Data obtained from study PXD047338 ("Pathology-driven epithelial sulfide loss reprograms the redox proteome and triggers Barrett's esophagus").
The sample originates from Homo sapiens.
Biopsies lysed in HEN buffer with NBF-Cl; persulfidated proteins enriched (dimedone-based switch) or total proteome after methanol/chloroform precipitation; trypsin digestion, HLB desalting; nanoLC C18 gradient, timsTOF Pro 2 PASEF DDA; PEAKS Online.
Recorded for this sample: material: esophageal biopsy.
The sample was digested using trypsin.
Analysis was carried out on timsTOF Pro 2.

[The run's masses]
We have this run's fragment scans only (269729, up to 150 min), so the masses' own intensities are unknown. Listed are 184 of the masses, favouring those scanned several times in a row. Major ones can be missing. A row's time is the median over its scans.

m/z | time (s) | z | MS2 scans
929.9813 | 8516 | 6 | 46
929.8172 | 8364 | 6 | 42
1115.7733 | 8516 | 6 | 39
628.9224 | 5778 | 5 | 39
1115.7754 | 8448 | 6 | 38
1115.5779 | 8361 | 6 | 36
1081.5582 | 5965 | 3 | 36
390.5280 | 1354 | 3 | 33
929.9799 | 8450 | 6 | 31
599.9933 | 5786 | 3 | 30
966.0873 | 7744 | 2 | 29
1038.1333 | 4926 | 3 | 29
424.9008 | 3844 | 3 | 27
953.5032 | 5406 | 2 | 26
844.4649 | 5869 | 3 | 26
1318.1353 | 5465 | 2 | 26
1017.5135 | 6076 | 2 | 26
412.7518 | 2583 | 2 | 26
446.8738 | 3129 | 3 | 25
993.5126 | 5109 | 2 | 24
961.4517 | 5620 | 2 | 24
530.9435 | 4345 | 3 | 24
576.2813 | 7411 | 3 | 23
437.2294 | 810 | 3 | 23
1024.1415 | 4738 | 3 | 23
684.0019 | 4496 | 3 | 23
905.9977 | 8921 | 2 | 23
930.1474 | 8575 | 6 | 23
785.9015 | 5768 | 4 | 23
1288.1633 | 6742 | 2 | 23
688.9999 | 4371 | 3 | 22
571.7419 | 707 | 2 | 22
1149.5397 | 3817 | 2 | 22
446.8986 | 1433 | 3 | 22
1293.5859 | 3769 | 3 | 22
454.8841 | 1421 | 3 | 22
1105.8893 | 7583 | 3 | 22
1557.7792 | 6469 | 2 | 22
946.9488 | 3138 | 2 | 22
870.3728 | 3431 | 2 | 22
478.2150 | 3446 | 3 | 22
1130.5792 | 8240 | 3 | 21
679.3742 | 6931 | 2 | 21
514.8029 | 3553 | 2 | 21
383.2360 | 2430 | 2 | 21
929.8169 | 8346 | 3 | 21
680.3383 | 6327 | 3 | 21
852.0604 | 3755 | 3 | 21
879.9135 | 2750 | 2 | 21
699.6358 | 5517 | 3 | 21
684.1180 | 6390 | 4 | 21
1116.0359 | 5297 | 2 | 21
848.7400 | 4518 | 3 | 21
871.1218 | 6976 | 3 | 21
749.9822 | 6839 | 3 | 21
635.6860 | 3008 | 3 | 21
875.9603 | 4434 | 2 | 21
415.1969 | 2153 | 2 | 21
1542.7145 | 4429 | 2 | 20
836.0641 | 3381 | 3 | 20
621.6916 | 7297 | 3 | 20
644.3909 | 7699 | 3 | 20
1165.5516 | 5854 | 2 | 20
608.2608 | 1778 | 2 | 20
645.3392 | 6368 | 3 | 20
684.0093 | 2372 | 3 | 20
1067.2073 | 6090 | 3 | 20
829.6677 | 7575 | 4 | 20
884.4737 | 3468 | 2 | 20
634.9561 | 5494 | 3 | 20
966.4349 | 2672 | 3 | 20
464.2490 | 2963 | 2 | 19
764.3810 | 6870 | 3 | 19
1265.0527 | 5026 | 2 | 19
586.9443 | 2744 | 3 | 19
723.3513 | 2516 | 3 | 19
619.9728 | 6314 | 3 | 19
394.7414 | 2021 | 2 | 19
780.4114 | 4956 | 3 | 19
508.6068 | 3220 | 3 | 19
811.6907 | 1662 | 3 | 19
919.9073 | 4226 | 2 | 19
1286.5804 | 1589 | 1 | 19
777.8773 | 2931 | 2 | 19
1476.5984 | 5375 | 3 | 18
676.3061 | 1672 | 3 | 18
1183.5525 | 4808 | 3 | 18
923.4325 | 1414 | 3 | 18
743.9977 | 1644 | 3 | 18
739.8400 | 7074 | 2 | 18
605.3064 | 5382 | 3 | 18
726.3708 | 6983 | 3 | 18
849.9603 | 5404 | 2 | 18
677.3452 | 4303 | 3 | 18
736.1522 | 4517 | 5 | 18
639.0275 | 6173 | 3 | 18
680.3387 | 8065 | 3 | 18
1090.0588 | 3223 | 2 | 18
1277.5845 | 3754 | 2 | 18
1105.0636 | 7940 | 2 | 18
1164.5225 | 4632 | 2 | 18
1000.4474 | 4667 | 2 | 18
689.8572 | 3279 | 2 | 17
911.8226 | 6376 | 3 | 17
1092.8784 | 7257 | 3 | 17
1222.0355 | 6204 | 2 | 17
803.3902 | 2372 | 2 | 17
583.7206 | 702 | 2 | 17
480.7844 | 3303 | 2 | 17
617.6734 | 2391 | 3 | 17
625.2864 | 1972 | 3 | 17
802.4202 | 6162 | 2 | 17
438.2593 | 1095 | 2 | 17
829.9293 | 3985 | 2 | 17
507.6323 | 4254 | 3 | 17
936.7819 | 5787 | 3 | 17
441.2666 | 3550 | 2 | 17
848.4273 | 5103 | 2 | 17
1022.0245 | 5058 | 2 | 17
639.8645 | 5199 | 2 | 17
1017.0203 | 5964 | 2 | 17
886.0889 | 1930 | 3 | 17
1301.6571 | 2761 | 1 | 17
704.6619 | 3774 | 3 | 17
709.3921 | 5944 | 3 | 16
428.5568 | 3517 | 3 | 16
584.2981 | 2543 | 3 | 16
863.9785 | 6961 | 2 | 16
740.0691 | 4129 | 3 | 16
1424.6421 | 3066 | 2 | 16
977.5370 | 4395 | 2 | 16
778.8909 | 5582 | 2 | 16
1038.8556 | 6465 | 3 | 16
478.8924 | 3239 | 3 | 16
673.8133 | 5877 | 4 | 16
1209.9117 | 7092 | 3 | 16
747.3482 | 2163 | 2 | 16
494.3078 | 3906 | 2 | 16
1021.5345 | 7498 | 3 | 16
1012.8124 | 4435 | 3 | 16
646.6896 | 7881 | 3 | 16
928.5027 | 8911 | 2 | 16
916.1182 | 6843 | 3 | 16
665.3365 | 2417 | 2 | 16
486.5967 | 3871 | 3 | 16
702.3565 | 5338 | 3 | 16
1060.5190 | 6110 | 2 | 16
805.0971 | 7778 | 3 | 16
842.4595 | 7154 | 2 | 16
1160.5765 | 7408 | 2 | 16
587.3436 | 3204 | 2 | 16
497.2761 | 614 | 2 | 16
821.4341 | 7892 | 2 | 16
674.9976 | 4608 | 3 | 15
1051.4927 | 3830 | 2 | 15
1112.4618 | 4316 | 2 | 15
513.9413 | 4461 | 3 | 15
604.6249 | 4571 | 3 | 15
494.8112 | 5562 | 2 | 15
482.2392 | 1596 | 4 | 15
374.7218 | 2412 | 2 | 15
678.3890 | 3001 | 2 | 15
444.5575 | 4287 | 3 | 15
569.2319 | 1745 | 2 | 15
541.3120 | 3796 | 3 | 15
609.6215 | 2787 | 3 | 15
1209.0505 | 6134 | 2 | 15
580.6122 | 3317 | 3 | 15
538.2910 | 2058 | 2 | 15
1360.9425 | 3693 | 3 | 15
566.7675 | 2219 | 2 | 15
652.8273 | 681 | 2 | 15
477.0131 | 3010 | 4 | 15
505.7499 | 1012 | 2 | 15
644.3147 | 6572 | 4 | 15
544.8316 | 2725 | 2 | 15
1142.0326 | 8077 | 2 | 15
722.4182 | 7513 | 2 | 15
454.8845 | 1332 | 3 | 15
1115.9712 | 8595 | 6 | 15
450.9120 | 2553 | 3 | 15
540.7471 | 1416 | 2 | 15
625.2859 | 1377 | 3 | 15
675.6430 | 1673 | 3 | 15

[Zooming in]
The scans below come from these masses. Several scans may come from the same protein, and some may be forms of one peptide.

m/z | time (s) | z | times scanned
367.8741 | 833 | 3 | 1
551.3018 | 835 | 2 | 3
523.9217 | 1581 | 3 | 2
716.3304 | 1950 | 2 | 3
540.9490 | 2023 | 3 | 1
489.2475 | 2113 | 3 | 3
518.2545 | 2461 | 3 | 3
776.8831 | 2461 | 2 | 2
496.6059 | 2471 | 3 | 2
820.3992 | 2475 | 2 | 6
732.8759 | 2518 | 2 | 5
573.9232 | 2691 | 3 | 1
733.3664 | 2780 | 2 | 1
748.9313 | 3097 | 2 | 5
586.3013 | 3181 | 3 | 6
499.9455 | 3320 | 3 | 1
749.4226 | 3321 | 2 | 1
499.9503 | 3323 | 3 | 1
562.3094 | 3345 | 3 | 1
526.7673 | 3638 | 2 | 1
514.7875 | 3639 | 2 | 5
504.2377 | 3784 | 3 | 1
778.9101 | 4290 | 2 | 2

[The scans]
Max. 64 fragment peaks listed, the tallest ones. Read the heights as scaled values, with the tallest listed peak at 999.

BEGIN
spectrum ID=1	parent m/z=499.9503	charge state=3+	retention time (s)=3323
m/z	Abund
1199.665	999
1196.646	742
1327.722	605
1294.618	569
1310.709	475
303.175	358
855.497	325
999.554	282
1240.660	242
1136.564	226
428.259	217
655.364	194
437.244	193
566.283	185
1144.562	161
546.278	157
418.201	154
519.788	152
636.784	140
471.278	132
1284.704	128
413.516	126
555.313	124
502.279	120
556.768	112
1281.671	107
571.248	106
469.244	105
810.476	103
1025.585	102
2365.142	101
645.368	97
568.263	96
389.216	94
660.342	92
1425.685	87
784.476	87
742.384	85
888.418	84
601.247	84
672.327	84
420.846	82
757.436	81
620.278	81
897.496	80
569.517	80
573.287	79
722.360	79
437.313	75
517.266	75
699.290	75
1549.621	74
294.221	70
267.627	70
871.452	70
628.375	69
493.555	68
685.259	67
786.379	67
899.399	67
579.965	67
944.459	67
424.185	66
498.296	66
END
Peaks accounted for: 303.175: y(2); 418.201: y(3); 517.266: y(4); 645.368: y(5); 855.497: y(7); 999.554: y(9); 1199.665: y(11); 1327.722: y(12); 655.364: y(12)-H2O++
Ranked matches:
1. GIQSLGSPIKVN(deam)QR	98%
Protein: Sciellin (SCEL, O95171)

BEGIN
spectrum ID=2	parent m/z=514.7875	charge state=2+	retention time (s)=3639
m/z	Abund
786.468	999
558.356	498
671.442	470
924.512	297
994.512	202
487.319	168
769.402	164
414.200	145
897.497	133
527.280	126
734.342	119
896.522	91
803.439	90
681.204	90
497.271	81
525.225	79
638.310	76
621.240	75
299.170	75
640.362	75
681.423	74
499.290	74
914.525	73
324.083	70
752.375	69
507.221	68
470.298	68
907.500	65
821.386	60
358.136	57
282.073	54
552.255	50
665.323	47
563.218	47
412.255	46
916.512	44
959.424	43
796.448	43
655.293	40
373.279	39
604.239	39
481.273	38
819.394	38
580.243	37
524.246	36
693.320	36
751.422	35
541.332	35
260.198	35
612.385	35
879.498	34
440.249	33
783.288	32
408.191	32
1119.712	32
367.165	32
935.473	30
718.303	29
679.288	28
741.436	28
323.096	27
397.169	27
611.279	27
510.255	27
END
Peaks accounted for: 260.198: y(2); 373.279: y(3); 487.319: y(4); 558.356: y(5); 671.442: y(6); 786.468: y(7); 914.525: y(8); 358.136: b(3); 470.298: y(4)-NH3; 541.332: y(5)-NH3; 896.522: y(8)-H2O; 897.497: y(8)-NH3; 524.246: b(5)-H2O; 525.225: b(5)-NH3; 299.170: internal-LAN; 412.255: internal-LANL
Ranked matches:
1. NQDLANLIK	99%
Protein: Sciellin (SCEL, O95171)

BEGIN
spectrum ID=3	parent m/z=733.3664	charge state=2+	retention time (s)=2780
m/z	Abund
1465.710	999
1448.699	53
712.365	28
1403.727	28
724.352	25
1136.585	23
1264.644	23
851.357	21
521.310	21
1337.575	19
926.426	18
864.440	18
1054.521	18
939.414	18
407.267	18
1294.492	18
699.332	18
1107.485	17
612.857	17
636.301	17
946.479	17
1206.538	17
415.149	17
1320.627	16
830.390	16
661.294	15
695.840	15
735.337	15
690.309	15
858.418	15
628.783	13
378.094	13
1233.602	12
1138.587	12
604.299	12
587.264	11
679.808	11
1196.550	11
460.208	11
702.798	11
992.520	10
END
Peaks accounted for: 407.267: y(3); 521.310: y(4); 864.440: y(7); 992.520: y(8); 1136.585: y(10); 1264.644: y(11); 830.390: b(8); 1206.538: b(11); 724.352: parent-H2O++; 1465.710: parent
Ranked matches:
1. SNQGSKDLN(deam)NFIK	55%
2. SNQGSKDLNN(deam)FIK	30%
Protein: Sciellin (SCEL, O95171)

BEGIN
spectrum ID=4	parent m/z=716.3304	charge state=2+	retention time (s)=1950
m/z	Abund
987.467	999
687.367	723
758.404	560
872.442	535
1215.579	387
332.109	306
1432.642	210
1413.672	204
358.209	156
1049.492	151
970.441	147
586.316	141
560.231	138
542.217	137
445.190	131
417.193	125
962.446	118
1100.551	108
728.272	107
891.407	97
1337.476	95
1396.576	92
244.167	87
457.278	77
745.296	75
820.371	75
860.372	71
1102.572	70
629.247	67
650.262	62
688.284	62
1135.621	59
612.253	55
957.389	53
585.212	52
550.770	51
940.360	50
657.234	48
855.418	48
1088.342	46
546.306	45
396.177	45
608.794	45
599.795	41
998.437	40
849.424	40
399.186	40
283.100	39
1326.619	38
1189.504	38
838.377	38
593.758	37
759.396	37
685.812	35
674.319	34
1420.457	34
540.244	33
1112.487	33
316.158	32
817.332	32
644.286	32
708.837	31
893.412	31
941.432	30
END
Peaks accounted for: 244.167: y(2); 358.209: y(3); 457.278: y(4); 586.316: y(5); 687.367: y(6); 758.404: y(7); 872.442: y(8); 987.467: y(9); 1100.551: y(10); 1215.579: y(11); 332.109: b(3); 445.190: b(4); 560.231: b(5); 745.296: b(7); 855.418: y(8)-NH3; 970.441: y(9)-NH3; 1326.619: y(12)-H2O; 542.217: b(5)-H2O; 657.234: b(6)-NH3; 728.272: b(7)-NH3; 957.389: b(9)-H2O
Ranked matches:
1. SEDLDNATEVNPK	99%
Protein: Sciellin (SCEL, O95171)

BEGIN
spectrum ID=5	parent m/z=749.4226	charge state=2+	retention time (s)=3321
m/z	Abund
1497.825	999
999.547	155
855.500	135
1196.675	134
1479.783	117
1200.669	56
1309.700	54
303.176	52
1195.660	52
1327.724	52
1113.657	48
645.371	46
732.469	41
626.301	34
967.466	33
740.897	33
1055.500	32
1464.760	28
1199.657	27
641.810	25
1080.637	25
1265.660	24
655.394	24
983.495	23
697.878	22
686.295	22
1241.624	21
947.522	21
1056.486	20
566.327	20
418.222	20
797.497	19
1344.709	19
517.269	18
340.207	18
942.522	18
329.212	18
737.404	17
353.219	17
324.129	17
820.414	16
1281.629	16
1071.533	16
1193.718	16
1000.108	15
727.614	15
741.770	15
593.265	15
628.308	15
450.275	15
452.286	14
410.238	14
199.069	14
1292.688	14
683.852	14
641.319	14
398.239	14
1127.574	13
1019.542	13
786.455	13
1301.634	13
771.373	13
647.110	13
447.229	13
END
The same neutral mass as scan 1, in a different charge state and at about the same time. Recurring here: scan 1's y(2), y(4), y(5), y(7), y(9), y(11) and y(12).
Peaks accounted for: 303.176: y(2); 517.269: y(4); 645.371: y(5); 855.500: y(7); 942.522: y(8); 999.547: y(9); 1199.657: y(11); 1327.724: y(12); 1080.637: b(11); 1195.660: b(12); 1309.700: y(12)-H2O; 626.301: b(7)-NH3; 740.897: parent-NH3++; 1497.825: parent
Ranked matches:
1. GIQSLGSPIKVN(deam)QR	99%
Protein: Sciellin (SCEL, O95171)

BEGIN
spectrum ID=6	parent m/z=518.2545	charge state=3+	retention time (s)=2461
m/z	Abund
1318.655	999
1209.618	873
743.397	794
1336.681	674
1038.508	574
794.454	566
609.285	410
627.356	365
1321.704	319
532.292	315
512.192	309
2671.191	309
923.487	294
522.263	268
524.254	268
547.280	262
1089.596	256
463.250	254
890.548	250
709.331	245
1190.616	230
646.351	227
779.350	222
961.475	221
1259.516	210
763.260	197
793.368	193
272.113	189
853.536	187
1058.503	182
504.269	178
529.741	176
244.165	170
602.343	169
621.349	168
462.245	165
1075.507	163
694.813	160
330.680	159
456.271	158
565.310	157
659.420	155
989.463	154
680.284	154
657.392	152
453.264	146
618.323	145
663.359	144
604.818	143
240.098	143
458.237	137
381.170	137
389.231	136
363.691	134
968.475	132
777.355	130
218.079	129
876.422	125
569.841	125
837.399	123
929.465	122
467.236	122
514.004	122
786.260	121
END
Peaks accounted for: 244.165: y(2); 657.392: y(6); 794.454: y(7); 923.487: y(8); 462.245: y(8)++; 1038.508: y(9); 604.818: y(11)++; 1336.681: y(12); 1190.616: y(11)-H2O; 1318.655: y(12)-H2O; 694.813: b(13)-H2O++
Ranked matches:
1. SEQGLDEHINVSPK	99%
Protein: Sciellin (SCEL, O95171)

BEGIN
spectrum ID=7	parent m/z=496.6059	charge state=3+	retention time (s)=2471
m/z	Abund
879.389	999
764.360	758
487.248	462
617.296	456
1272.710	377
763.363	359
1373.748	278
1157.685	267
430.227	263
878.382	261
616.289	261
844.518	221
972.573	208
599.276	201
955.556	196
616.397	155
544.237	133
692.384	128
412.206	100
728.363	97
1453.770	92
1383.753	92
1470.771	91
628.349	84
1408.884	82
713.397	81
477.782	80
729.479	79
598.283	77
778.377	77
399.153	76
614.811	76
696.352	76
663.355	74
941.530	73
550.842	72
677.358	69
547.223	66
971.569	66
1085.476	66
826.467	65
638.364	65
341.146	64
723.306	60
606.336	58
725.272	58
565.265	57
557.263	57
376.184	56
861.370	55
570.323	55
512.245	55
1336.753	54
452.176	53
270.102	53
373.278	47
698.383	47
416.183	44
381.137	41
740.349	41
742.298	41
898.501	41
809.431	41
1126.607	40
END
Peaks accounted for: 373.278: y(3); 616.397: y(5); 729.479: y(6); 844.518: y(7); 972.573: y(8); 550.842: y(9)++; 1157.685: y(10); 1272.710: y(11); 1373.748: y(12); 614.811: b(11)++; 955.556: y(8)-NH3; 477.782: y(8)-H2O++; 628.349: y(11)-NH3++; 742.298: b(7)-NH3
Ranked matches:
1. NTDGKQDLDKLIK	99%
Protein: Sciellin (SCEL, O95171)

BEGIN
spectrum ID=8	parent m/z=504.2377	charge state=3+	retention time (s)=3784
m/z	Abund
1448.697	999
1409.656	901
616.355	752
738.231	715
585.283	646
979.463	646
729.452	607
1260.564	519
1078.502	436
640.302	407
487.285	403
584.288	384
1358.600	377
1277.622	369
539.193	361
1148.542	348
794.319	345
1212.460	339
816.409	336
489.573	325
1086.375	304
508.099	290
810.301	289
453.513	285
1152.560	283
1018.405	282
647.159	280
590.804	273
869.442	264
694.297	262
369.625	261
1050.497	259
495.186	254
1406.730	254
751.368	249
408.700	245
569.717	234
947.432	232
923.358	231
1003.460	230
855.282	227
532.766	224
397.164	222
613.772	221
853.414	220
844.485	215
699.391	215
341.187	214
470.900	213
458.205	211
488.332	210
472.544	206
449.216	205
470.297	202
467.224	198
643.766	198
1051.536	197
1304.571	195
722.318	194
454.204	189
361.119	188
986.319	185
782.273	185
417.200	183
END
Peaks accounted for: 616.355: y(5); 729.452: y(6); 584.288: y(10)++; 1409.656: y(12); 782.273: b(7); 470.297: y(4)-NH3; 979.463: y(8)-NH3; 1277.622: y(11)-H2O
Ranked matches:
1. TNQGNQDLENLIK, carrying an aluminium ion in place of three protons (+23.958 Da) at an undetermined site	30%
Protein: Sciellin (SCEL, O95171), if the peptide is right

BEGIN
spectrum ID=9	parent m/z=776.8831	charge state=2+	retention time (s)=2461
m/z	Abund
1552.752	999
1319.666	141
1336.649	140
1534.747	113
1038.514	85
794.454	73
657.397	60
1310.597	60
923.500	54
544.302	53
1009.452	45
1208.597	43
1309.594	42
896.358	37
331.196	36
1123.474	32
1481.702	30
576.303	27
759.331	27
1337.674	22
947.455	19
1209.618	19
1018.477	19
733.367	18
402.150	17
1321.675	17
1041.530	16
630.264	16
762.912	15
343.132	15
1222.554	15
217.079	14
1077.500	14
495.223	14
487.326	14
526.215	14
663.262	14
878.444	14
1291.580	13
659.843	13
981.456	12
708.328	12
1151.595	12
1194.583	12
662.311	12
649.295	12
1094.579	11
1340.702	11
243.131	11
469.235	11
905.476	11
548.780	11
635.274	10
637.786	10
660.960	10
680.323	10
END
The same neutral mass as scan 6, at another charge and at about the same time. Shared peaks include that scan's y(6), y(7), y(8) and y(9).
Peaks accounted for: 331.196: y(3); 544.302: y(5); 657.397: y(6); 794.454: y(7); 923.500: y(8); 1038.514: y(9); 1151.595: y(10); 576.303: y(10)++; 1208.597: y(11); 733.367: y(13)++; 217.079: b(2); 630.264: b(6); 896.358: b(8); 1009.452: b(9); 1123.474: b(10); 1222.554: b(11); 1309.594: b(12); 905.476: y(8)-H2O; 1319.666: y(12)-NH3; 659.843: y(12)-H2O++; 1291.580: b(12)-H2O; 981.456: a(9); 1552.752: parent; 1310.597: b(12) M+1
Ranked matches:
1. SEQGLDEHINVSPK	99%
Protein: Sciellin (SCEL, O95171)

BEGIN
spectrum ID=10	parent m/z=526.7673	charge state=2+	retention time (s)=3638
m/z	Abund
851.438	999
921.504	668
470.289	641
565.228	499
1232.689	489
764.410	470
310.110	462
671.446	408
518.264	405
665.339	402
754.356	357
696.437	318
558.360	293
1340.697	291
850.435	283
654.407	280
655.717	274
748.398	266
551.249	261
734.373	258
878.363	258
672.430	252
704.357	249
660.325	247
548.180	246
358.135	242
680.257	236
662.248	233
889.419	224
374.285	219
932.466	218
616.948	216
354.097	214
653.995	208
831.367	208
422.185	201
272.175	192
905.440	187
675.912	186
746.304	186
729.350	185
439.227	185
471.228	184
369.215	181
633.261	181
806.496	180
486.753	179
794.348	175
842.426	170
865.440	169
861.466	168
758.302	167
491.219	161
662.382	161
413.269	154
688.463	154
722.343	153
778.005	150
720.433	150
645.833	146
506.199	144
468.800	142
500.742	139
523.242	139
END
Peaks accounted for: 558.360: y(5); 671.446: y(6); 680.257: b(6); 470.289: y(4)-NH3; 654.407: y(6)-NH3; 662.248: b(6)-H2O; 354.097: a(3); 518.264: parent-NH3++
Ranked matches:
1. NQDLANLIK with an aluminium ion in place of three protons (+23.958 Da) (unlocalised)	30%
Protein: Sciellin (SCEL, O95171), if the peptide is right

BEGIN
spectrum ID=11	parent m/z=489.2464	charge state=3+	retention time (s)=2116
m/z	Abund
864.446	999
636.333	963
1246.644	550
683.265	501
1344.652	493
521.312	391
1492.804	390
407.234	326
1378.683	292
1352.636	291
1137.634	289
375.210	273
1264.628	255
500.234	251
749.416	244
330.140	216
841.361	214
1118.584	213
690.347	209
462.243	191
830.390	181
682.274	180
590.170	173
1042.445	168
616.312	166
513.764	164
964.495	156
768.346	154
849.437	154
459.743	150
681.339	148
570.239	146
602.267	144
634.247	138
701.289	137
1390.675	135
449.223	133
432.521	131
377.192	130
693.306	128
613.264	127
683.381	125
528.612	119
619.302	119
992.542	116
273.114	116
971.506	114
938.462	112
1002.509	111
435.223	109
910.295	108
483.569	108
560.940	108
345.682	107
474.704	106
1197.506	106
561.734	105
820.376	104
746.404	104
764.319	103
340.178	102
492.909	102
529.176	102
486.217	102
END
Peaks accounted for: 521.312: y(4); 636.333: y(5); 749.416: y(6); 375.210: y(6)++; 864.446: y(7); 992.542: y(8); 1264.628: y(11); 1378.683: y(12); 330.140: b(3); 830.390: b(8); 619.302: y(5)-NH3; 1118.584: y(10)-H2O; 1246.644: y(11)-H2O; 681.339: y(12)-NH3++; 1042.445: b(10)-NH3; 483.569: parent-NH3+++
Ranked matches:
1. SNQGSKDLN(deam)NFIK	95%
Protein: Sciellin (SCEL, O95171)

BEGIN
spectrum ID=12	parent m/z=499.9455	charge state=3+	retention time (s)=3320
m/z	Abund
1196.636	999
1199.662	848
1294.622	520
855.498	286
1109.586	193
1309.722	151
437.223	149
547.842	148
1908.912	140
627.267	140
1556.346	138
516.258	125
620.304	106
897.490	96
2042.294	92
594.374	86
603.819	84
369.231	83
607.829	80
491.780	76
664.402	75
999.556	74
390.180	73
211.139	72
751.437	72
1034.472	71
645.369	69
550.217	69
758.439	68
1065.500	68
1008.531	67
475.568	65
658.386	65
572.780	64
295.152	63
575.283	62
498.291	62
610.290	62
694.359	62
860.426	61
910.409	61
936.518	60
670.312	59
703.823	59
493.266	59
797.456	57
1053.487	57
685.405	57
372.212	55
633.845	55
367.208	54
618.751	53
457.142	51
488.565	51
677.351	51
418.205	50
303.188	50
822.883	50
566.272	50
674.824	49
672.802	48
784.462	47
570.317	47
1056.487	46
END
Peaks accounted for: 418.205: y(3); 645.369: y(5); 758.439: y(6); 855.498: y(7); 999.556: y(9); 1199.662: y(11); 1309.722: y(12)-H2O
Ranked matches:
1. GIQSLGSPIKVNQ(deam)R	30%
2. GIQSLGSPIKVN(deam)QR	15%
Protein: Sciellin (SCEL, O95171), if the peptide is right

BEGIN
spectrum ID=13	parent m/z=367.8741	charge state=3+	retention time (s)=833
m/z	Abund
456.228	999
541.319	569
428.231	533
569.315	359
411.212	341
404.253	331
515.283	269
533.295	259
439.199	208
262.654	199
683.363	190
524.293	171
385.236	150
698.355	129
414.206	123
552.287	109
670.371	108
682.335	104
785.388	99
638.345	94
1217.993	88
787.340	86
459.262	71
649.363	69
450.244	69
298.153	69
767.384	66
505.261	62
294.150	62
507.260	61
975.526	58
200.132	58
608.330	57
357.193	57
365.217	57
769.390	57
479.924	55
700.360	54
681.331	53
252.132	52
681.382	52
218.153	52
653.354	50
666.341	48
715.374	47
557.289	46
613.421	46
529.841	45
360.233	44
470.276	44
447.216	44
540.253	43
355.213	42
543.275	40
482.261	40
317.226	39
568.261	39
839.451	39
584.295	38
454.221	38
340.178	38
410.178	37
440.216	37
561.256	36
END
Peaks accounted for: 218.153: y(2); 404.253: y(4); 533.295: y(5); 456.228: b(4); 569.315: b(5); 698.355: b(6); 785.388: b(7); 515.283: y(5)-H2O; 439.199: b(4)-NH3; 552.287: b(5)-NH3; 681.331: b(6)-NH3; 767.384: b(7)-H2O; 541.319: a(5)
Ranked matches:
1. GRQNLESVAK	99%
Protein: Sciellin (SCEL, O95171)

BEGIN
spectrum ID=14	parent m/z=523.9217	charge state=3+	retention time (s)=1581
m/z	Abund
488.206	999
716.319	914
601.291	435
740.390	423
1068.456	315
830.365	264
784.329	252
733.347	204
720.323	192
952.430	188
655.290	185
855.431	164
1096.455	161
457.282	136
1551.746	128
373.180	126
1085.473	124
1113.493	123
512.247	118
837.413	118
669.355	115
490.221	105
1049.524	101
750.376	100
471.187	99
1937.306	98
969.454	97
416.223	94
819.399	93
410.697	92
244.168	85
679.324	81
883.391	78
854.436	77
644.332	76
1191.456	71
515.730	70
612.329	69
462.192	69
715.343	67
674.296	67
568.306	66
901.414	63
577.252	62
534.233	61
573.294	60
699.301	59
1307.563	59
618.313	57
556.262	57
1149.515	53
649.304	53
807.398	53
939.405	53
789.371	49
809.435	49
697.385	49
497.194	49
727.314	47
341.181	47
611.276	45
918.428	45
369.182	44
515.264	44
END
Peaks accounted for: 244.168: y(2); 457.282: y(4); 669.355: y(6); 740.390: y(7); 854.436: y(8); 969.454: y(9); 373.180: b(3); 488.206: b(4); 601.291: b(5); 716.319: b(6); 830.365: b(7); 901.414: b(8); 1113.493: b(10); 341.181: y(3)-NH3; 568.306: y(5)-H2O; 837.413: y(8)-NH3; 952.430: y(9)-NH3; 471.187: b(4)-NH3; 699.301: b(6)-NH3; 883.391: b(8)-H2O; 1096.455: b(10)-NH3; 655.290: b(12)-NH3++; 573.294: a(5)
Ranked matches:
1. RSEDLDNAT(-h2o)EVNPK	50%
2. RSEDLDNATE(-h2o)VNPK	40%
Protein: Sciellin (SCEL, O95171)

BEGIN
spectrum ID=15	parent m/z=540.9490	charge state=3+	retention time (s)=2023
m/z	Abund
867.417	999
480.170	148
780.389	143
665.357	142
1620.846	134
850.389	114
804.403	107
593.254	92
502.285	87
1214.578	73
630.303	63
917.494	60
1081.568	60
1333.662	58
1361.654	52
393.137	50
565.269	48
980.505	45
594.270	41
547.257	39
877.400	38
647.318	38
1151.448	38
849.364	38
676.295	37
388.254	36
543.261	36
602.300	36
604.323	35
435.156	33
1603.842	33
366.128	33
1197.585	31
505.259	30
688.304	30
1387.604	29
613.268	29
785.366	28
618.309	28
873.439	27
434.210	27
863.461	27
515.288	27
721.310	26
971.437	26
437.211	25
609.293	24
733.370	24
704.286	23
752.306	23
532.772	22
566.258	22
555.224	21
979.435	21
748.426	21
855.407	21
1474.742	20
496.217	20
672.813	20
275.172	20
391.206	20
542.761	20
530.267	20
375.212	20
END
Peaks accounted for: 748.426: y(6); 863.461: y(7); 543.261: b(5); 630.303: b(6); 437.211: b(8)++; 1214.578: b(11); 1361.654: b(12); 1474.742: b(13); 613.268: b(6)-NH3; 855.407: b(8)-H2O; 672.813: b(12)-NH3++; 602.300: a(6); 1333.662: a(12); 1620.846: parent
Ranked matches:
1. RSNQGSKDLNNFIK	90%
Protein: Sciellin (SCEL, O95171)
Likely also present: YLAEVATGEK (2+), giving 505.259: y(5); 733.370: y(7); 804.403: y(8); 917.494: y(9)

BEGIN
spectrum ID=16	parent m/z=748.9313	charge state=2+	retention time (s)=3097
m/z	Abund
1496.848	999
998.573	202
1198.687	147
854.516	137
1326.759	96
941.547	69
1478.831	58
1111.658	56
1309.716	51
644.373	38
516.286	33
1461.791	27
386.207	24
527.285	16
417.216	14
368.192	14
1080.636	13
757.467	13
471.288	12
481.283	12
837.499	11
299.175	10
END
Relative to scan 1, this peptide measures about 0.98 Da lighter. Shifted by that mass: that scan's y(3) to 417.216, y(4) to 516.286, y(5) to 644.373, y(7) to 854.516, y(9) to 998.573.
Peaks accounted for: 417.216: y(3); 516.286: y(4); 644.373: y(5); 757.467: y(6); 854.516: y(7); 941.547: y(8); 471.288: y(8)++; 998.573: y(9); 1111.658: y(10); 1198.687: y(11); 1326.759: y(12); 299.175: b(3); 386.207: b(4); 1080.636: b(11); 837.499: y(7)-NH3; 1309.716: y(12)-NH3; 368.192: b(4)-H2O; 481.283: b(5)-H2O; 1496.848: parent
Ranked matches:
1. GIQSLGSPIKVNQR	99%
Protein: Sciellin (SCEL, O95171)

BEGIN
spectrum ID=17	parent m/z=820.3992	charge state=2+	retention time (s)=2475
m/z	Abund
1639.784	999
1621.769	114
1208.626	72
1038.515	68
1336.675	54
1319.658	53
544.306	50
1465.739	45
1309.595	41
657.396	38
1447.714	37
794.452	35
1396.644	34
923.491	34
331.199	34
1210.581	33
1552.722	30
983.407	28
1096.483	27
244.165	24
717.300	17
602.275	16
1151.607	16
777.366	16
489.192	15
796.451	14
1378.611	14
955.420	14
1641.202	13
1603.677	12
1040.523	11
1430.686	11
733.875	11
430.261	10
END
Relative to scan 9, the neutral mass is about 87.03 Da heavier. Recurring here: scan 9's y(3), y(5), y(6), y(7), y(8), y(9) and y(10). Shifted by that mass: that scan's b(6) to 717.300 (b(7) here), b(8) to 983.407 (b(9) here), b(9) to 1096.483 (b(10) here), b(11) to 1309.595 (b(12) here), b(12) to 1396.644 (b(13) here).
Peaks accounted for: 244.165: y(2); 331.199: y(3); 430.261: y(4); 544.306: y(5); 657.396: y(6); 794.452: y(7); 923.491: y(8); 1038.515: y(9); 1151.607: y(10); 1208.626: y(11); 1336.675: y(12); 1465.739: y(13); 489.192: b(5); 602.275: b(6); 717.300: b(7); 983.407: b(9); 1096.483: b(10); 1309.595: b(12); 1396.644: b(13); 1319.658: y(12)-NH3; 1447.714: y(13)-H2O; 1378.611: b(13)-H2O; 1639.784: parent
Ranked matches:
1. SSEQGLDEHINVSPK	99%
Protein: Sciellin (SCEL, O95171)

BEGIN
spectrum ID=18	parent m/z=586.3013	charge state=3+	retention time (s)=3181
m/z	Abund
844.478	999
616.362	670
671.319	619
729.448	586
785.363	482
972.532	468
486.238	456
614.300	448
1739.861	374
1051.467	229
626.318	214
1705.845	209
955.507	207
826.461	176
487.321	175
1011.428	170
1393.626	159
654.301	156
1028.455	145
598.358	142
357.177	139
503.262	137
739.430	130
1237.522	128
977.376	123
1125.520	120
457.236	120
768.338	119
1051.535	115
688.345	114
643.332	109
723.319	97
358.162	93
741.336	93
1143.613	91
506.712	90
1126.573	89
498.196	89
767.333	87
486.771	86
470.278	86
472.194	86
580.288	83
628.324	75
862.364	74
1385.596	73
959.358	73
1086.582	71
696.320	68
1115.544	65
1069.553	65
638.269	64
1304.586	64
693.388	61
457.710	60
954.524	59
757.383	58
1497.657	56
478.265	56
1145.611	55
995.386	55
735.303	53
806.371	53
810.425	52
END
Peaks accounted for: 487.321: y(4); 616.362: y(5); 729.448: y(6); 844.478: y(7); 972.532: y(8); 486.771: y(8)++; 1086.582: y(9); 1143.613: y(10); 486.238: b(4); 614.300: b(5); 671.319: b(6); 785.363: b(7); 1028.455: b(9); 598.358: y(5)-H2O; 826.461: y(7)-H2O; 954.524: y(8)-H2O; 955.507: y(8)-NH3; 478.265: y(8)-NH3++; 1069.553: y(9)-NH3; 1126.573: y(10)-NH3; 654.301: b(6)-NH3; 768.338: b(7)-NH3; 1011.428: b(9)-NH3; 580.288: parent-H2O+++; 357.177: internal-QDL; 358.162: internal-DLE
Ranked matches:
1. NRTNQGNQDLENLIK	99%
Protein: Sciellin (SCEL, O95171)

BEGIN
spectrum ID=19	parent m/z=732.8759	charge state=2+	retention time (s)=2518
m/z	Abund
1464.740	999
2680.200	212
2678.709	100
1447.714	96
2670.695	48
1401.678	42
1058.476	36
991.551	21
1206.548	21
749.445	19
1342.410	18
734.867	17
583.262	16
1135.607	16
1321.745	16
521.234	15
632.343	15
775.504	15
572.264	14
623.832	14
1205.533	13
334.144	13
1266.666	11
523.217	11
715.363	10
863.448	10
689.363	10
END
Peaks accounted for: 863.448: y(7); 991.551: y(8); 1135.607: y(10); 632.343: y(11)++; 689.363: y(12)++; 1058.476: b(10); 1205.533: b(11); 623.832: y(11)-NH3++; 521.234: b(10)-NH3++; 1464.740: parent
Ranked matches:
1. SNQGSKDLNNFIK	90%
Protein: Sciellin (SCEL, O95171)

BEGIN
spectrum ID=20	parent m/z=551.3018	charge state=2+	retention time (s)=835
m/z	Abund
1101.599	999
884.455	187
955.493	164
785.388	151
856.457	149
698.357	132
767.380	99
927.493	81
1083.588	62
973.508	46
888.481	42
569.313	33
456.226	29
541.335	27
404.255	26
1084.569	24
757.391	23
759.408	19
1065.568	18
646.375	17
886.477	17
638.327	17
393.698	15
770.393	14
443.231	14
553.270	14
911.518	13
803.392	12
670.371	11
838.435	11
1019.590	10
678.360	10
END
The same neutral mass as scan 13, in a different charge state and at about the same time. The peaks in common include that scan's b(4), b(5), b(6) and b(7).
Peaks accounted for: 646.375: y(6); 888.481: y(8); 456.226: b(4); 569.313: b(5); 698.357: b(6); 785.388: b(7); 884.455: b(8); 955.493: b(9); 767.380: b(7)-H2O; 757.391: a(7); 856.457: a(8); 927.493: a(9); 1101.599: parent
Ranked matches:
1. GRQNLESVAK	99%
Protein: Sciellin (SCEL, O95171)

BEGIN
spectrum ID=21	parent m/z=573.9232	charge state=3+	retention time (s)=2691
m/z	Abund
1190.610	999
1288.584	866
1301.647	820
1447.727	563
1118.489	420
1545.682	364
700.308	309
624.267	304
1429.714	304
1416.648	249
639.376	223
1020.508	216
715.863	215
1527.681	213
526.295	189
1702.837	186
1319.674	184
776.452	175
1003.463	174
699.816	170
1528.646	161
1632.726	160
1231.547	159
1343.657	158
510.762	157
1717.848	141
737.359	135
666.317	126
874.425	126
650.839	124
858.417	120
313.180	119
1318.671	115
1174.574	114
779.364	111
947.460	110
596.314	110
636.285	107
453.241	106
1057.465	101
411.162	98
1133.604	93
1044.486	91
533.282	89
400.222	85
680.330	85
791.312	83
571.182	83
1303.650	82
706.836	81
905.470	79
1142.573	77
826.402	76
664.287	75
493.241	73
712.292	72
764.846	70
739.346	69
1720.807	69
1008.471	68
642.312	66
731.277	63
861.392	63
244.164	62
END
Relative to scan 17, the neutral mass is about 79.96 Da heavier. Recurring here: that scan's y(2). Moved by the same mass: that scan's y(3) to 411.162, y(5) to 624.267, y(6) to 737.359, y(7) to 874.425, y(8) to 1003.463.
Peaks accounted for: 244.164: y(2); 411.162: y(3); 624.267: y(5); 737.359: y(6); 874.425: y(7); 1003.463: y(8); 1118.489: y(9); 1288.584: y(11); 1416.648: y(12); 1545.682: y(13); 1632.726: y(14); 526.295: y(5)-H3PO4; 639.376: y(6)-H3PO4; 776.452: y(7)-H3PO4; 905.470: y(8)-H3PO4; 453.241: y(8)-H3PO4++; 1020.508: y(9)-H3PO4; 510.762: y(9)-H3PO4++; 1133.604: y(10)-H3PO4; 1190.610: y(11)-H3PO4; 636.285: y(11)-NH3++; 1318.671: y(12)-H3PO4; 699.816: y(12)-H2O++; 700.308: y(12)-NH3++; 1447.727: y(13)-H3PO4; 1527.681: y(13)-H2O; 1528.646: y(13)-NH3; 764.846: y(13)-NH3++; 1319.674: y(12)-H3PO4 M+1
Ranked matches:
1. SSEQGLDEHINVS(ph)PK	99%
Protein: Sciellin (SCEL, O95171)

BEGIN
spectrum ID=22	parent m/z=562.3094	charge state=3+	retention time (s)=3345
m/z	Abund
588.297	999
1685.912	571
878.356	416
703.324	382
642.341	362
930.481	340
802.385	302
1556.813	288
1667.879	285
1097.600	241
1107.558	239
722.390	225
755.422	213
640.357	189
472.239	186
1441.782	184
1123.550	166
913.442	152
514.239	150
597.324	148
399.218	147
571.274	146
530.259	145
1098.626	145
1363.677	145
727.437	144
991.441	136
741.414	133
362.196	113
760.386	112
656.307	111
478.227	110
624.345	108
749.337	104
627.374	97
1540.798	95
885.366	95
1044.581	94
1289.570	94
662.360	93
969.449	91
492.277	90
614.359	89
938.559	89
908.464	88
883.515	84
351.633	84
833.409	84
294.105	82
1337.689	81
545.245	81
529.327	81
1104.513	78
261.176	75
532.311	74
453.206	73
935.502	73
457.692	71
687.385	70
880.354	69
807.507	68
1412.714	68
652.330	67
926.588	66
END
Peaks accounted for: 362.196: y(3); 588.297: y(5); 703.324: y(6); 802.385: y(7); 930.481: y(8); 1441.782: y(13); 1556.813: y(14); 472.239: b(4); 642.341: b(6); 755.422: b(7); 883.515: b(8); 1097.600: b(10); 662.360: b(12)++; 571.274: y(5)-NH3; 913.442: y(8)-NH3; 624.345: b(6)-H2O; 399.218: internal-LDGL
Ranked matches:
1. KDLDGLIKVDPETNK	99%
Protein: Sciellin (SCEL, O95171)

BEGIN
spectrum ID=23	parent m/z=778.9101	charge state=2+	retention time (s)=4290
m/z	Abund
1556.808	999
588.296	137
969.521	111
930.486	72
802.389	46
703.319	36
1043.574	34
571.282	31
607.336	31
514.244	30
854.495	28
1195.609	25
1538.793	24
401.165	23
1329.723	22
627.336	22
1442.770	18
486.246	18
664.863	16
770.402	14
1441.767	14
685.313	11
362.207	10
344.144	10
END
Compared with scan 22, this peptide measures about 128.10 Da lighter. Shared peaks include that scan's y(5), y(6), y(7), y(8) and y(13). Shifted by that mass: that scan's b(4) to 344.144 (b(3) here), b(6) to 514.244 (b(5) here), b(7) to 627.336 (b(6) here), b(10) to 969.521 (b(9) here).
Peaks accounted for: 362.207: y(3); 588.296: y(5); 703.319: y(6); 802.389: y(7); 930.486: y(8); 1043.574: y(9); 607.336: y(11)++; 664.863: y(12)++; 1441.767: y(13); 344.144: b(3); 401.165: b(4); 514.244: b(5); 627.336: b(6); 854.495: b(8); 969.521: b(9); 1195.609: b(11); 571.282: y(5)-NH3; 685.313: y(6)-H2O; 770.402: parent-NH3++; 1556.808: parent; 1442.770: y(13) M+1
Ranked matches:
1. DLDGLIKVDPETNK	99%
Protein: Sciellin (SCEL, O95171)

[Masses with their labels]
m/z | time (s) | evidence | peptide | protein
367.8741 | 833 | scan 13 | GRQNLESVAK | SCEL
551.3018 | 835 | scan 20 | GRQNLESVAK | SCEL
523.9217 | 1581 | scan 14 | RSEDLDNAT(-h2o)EVNPK (site uncertain) | SCEL
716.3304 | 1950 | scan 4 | SEDLDNATEVNPK | SCEL
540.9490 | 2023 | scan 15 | RSNQGSKDLNNFIK | SCEL
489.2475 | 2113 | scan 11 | SNQGSKDLN(deam)NFIK | SCEL
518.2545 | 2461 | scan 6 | SEQGLDEHINVSPK | SCEL
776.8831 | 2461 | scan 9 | SEQGLDEHINVSPK | SCEL
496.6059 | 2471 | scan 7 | NTDGKQDLDKLIK | SCEL
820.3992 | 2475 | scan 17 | SSEQGLDEHINVSPK | SCEL
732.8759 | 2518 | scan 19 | SNQGSKDLNNFIK | SCEL
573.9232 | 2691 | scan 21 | SSEQGLDEHINVS(ph)PK | SCEL
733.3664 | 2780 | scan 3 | SNQGSKDLN(deam)NFIK (site uncertain) | SCEL
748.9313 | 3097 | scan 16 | GIQSLGSPIKVNQR | SCEL
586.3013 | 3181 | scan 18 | NRTNQGNQDLENLIK | SCEL
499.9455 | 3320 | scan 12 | GIQSLGSPIKVNQ(deam)R (only a guess) | SCEL, if the peptide is right
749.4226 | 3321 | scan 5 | GIQSLGSPIKVN(deam)QR | SCEL
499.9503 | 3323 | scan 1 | GIQSLGSPIKVN(deam)QR | SCEL
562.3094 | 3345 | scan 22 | KDLDGLIKVDPETNK | SCEL
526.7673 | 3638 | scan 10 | NQDLANLIK + an aluminium ion in place of three protons (+23.958 Da) (site open) (only a guess) | SCEL, if the peptide is right
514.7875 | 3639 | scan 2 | NQDLANLIK | SCEL
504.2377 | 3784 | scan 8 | TNQGNQDLENLIK + an aluminium ion in place of three protons (+23.958 Da) (site open) (only a guess) | SCEL, if the peptide is right
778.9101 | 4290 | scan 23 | DLDGLIKVDPETNK | SCEL

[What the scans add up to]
- Scans 1, 2, 3, 4, 5, 6, 7, 9, 11, 13, 14, 15, 16, 17, 18, 19, 20, 21, 22 and 23: 13 peptides of Sciellin (SCEL, O95171). These scans cover residues 306-319, 326-335, 346-359, 368-382, 402-415, 441-455, 463-477, 481-493 and 505-513 of its 688 residues. Scans 8, 10 and 12 may belong here too.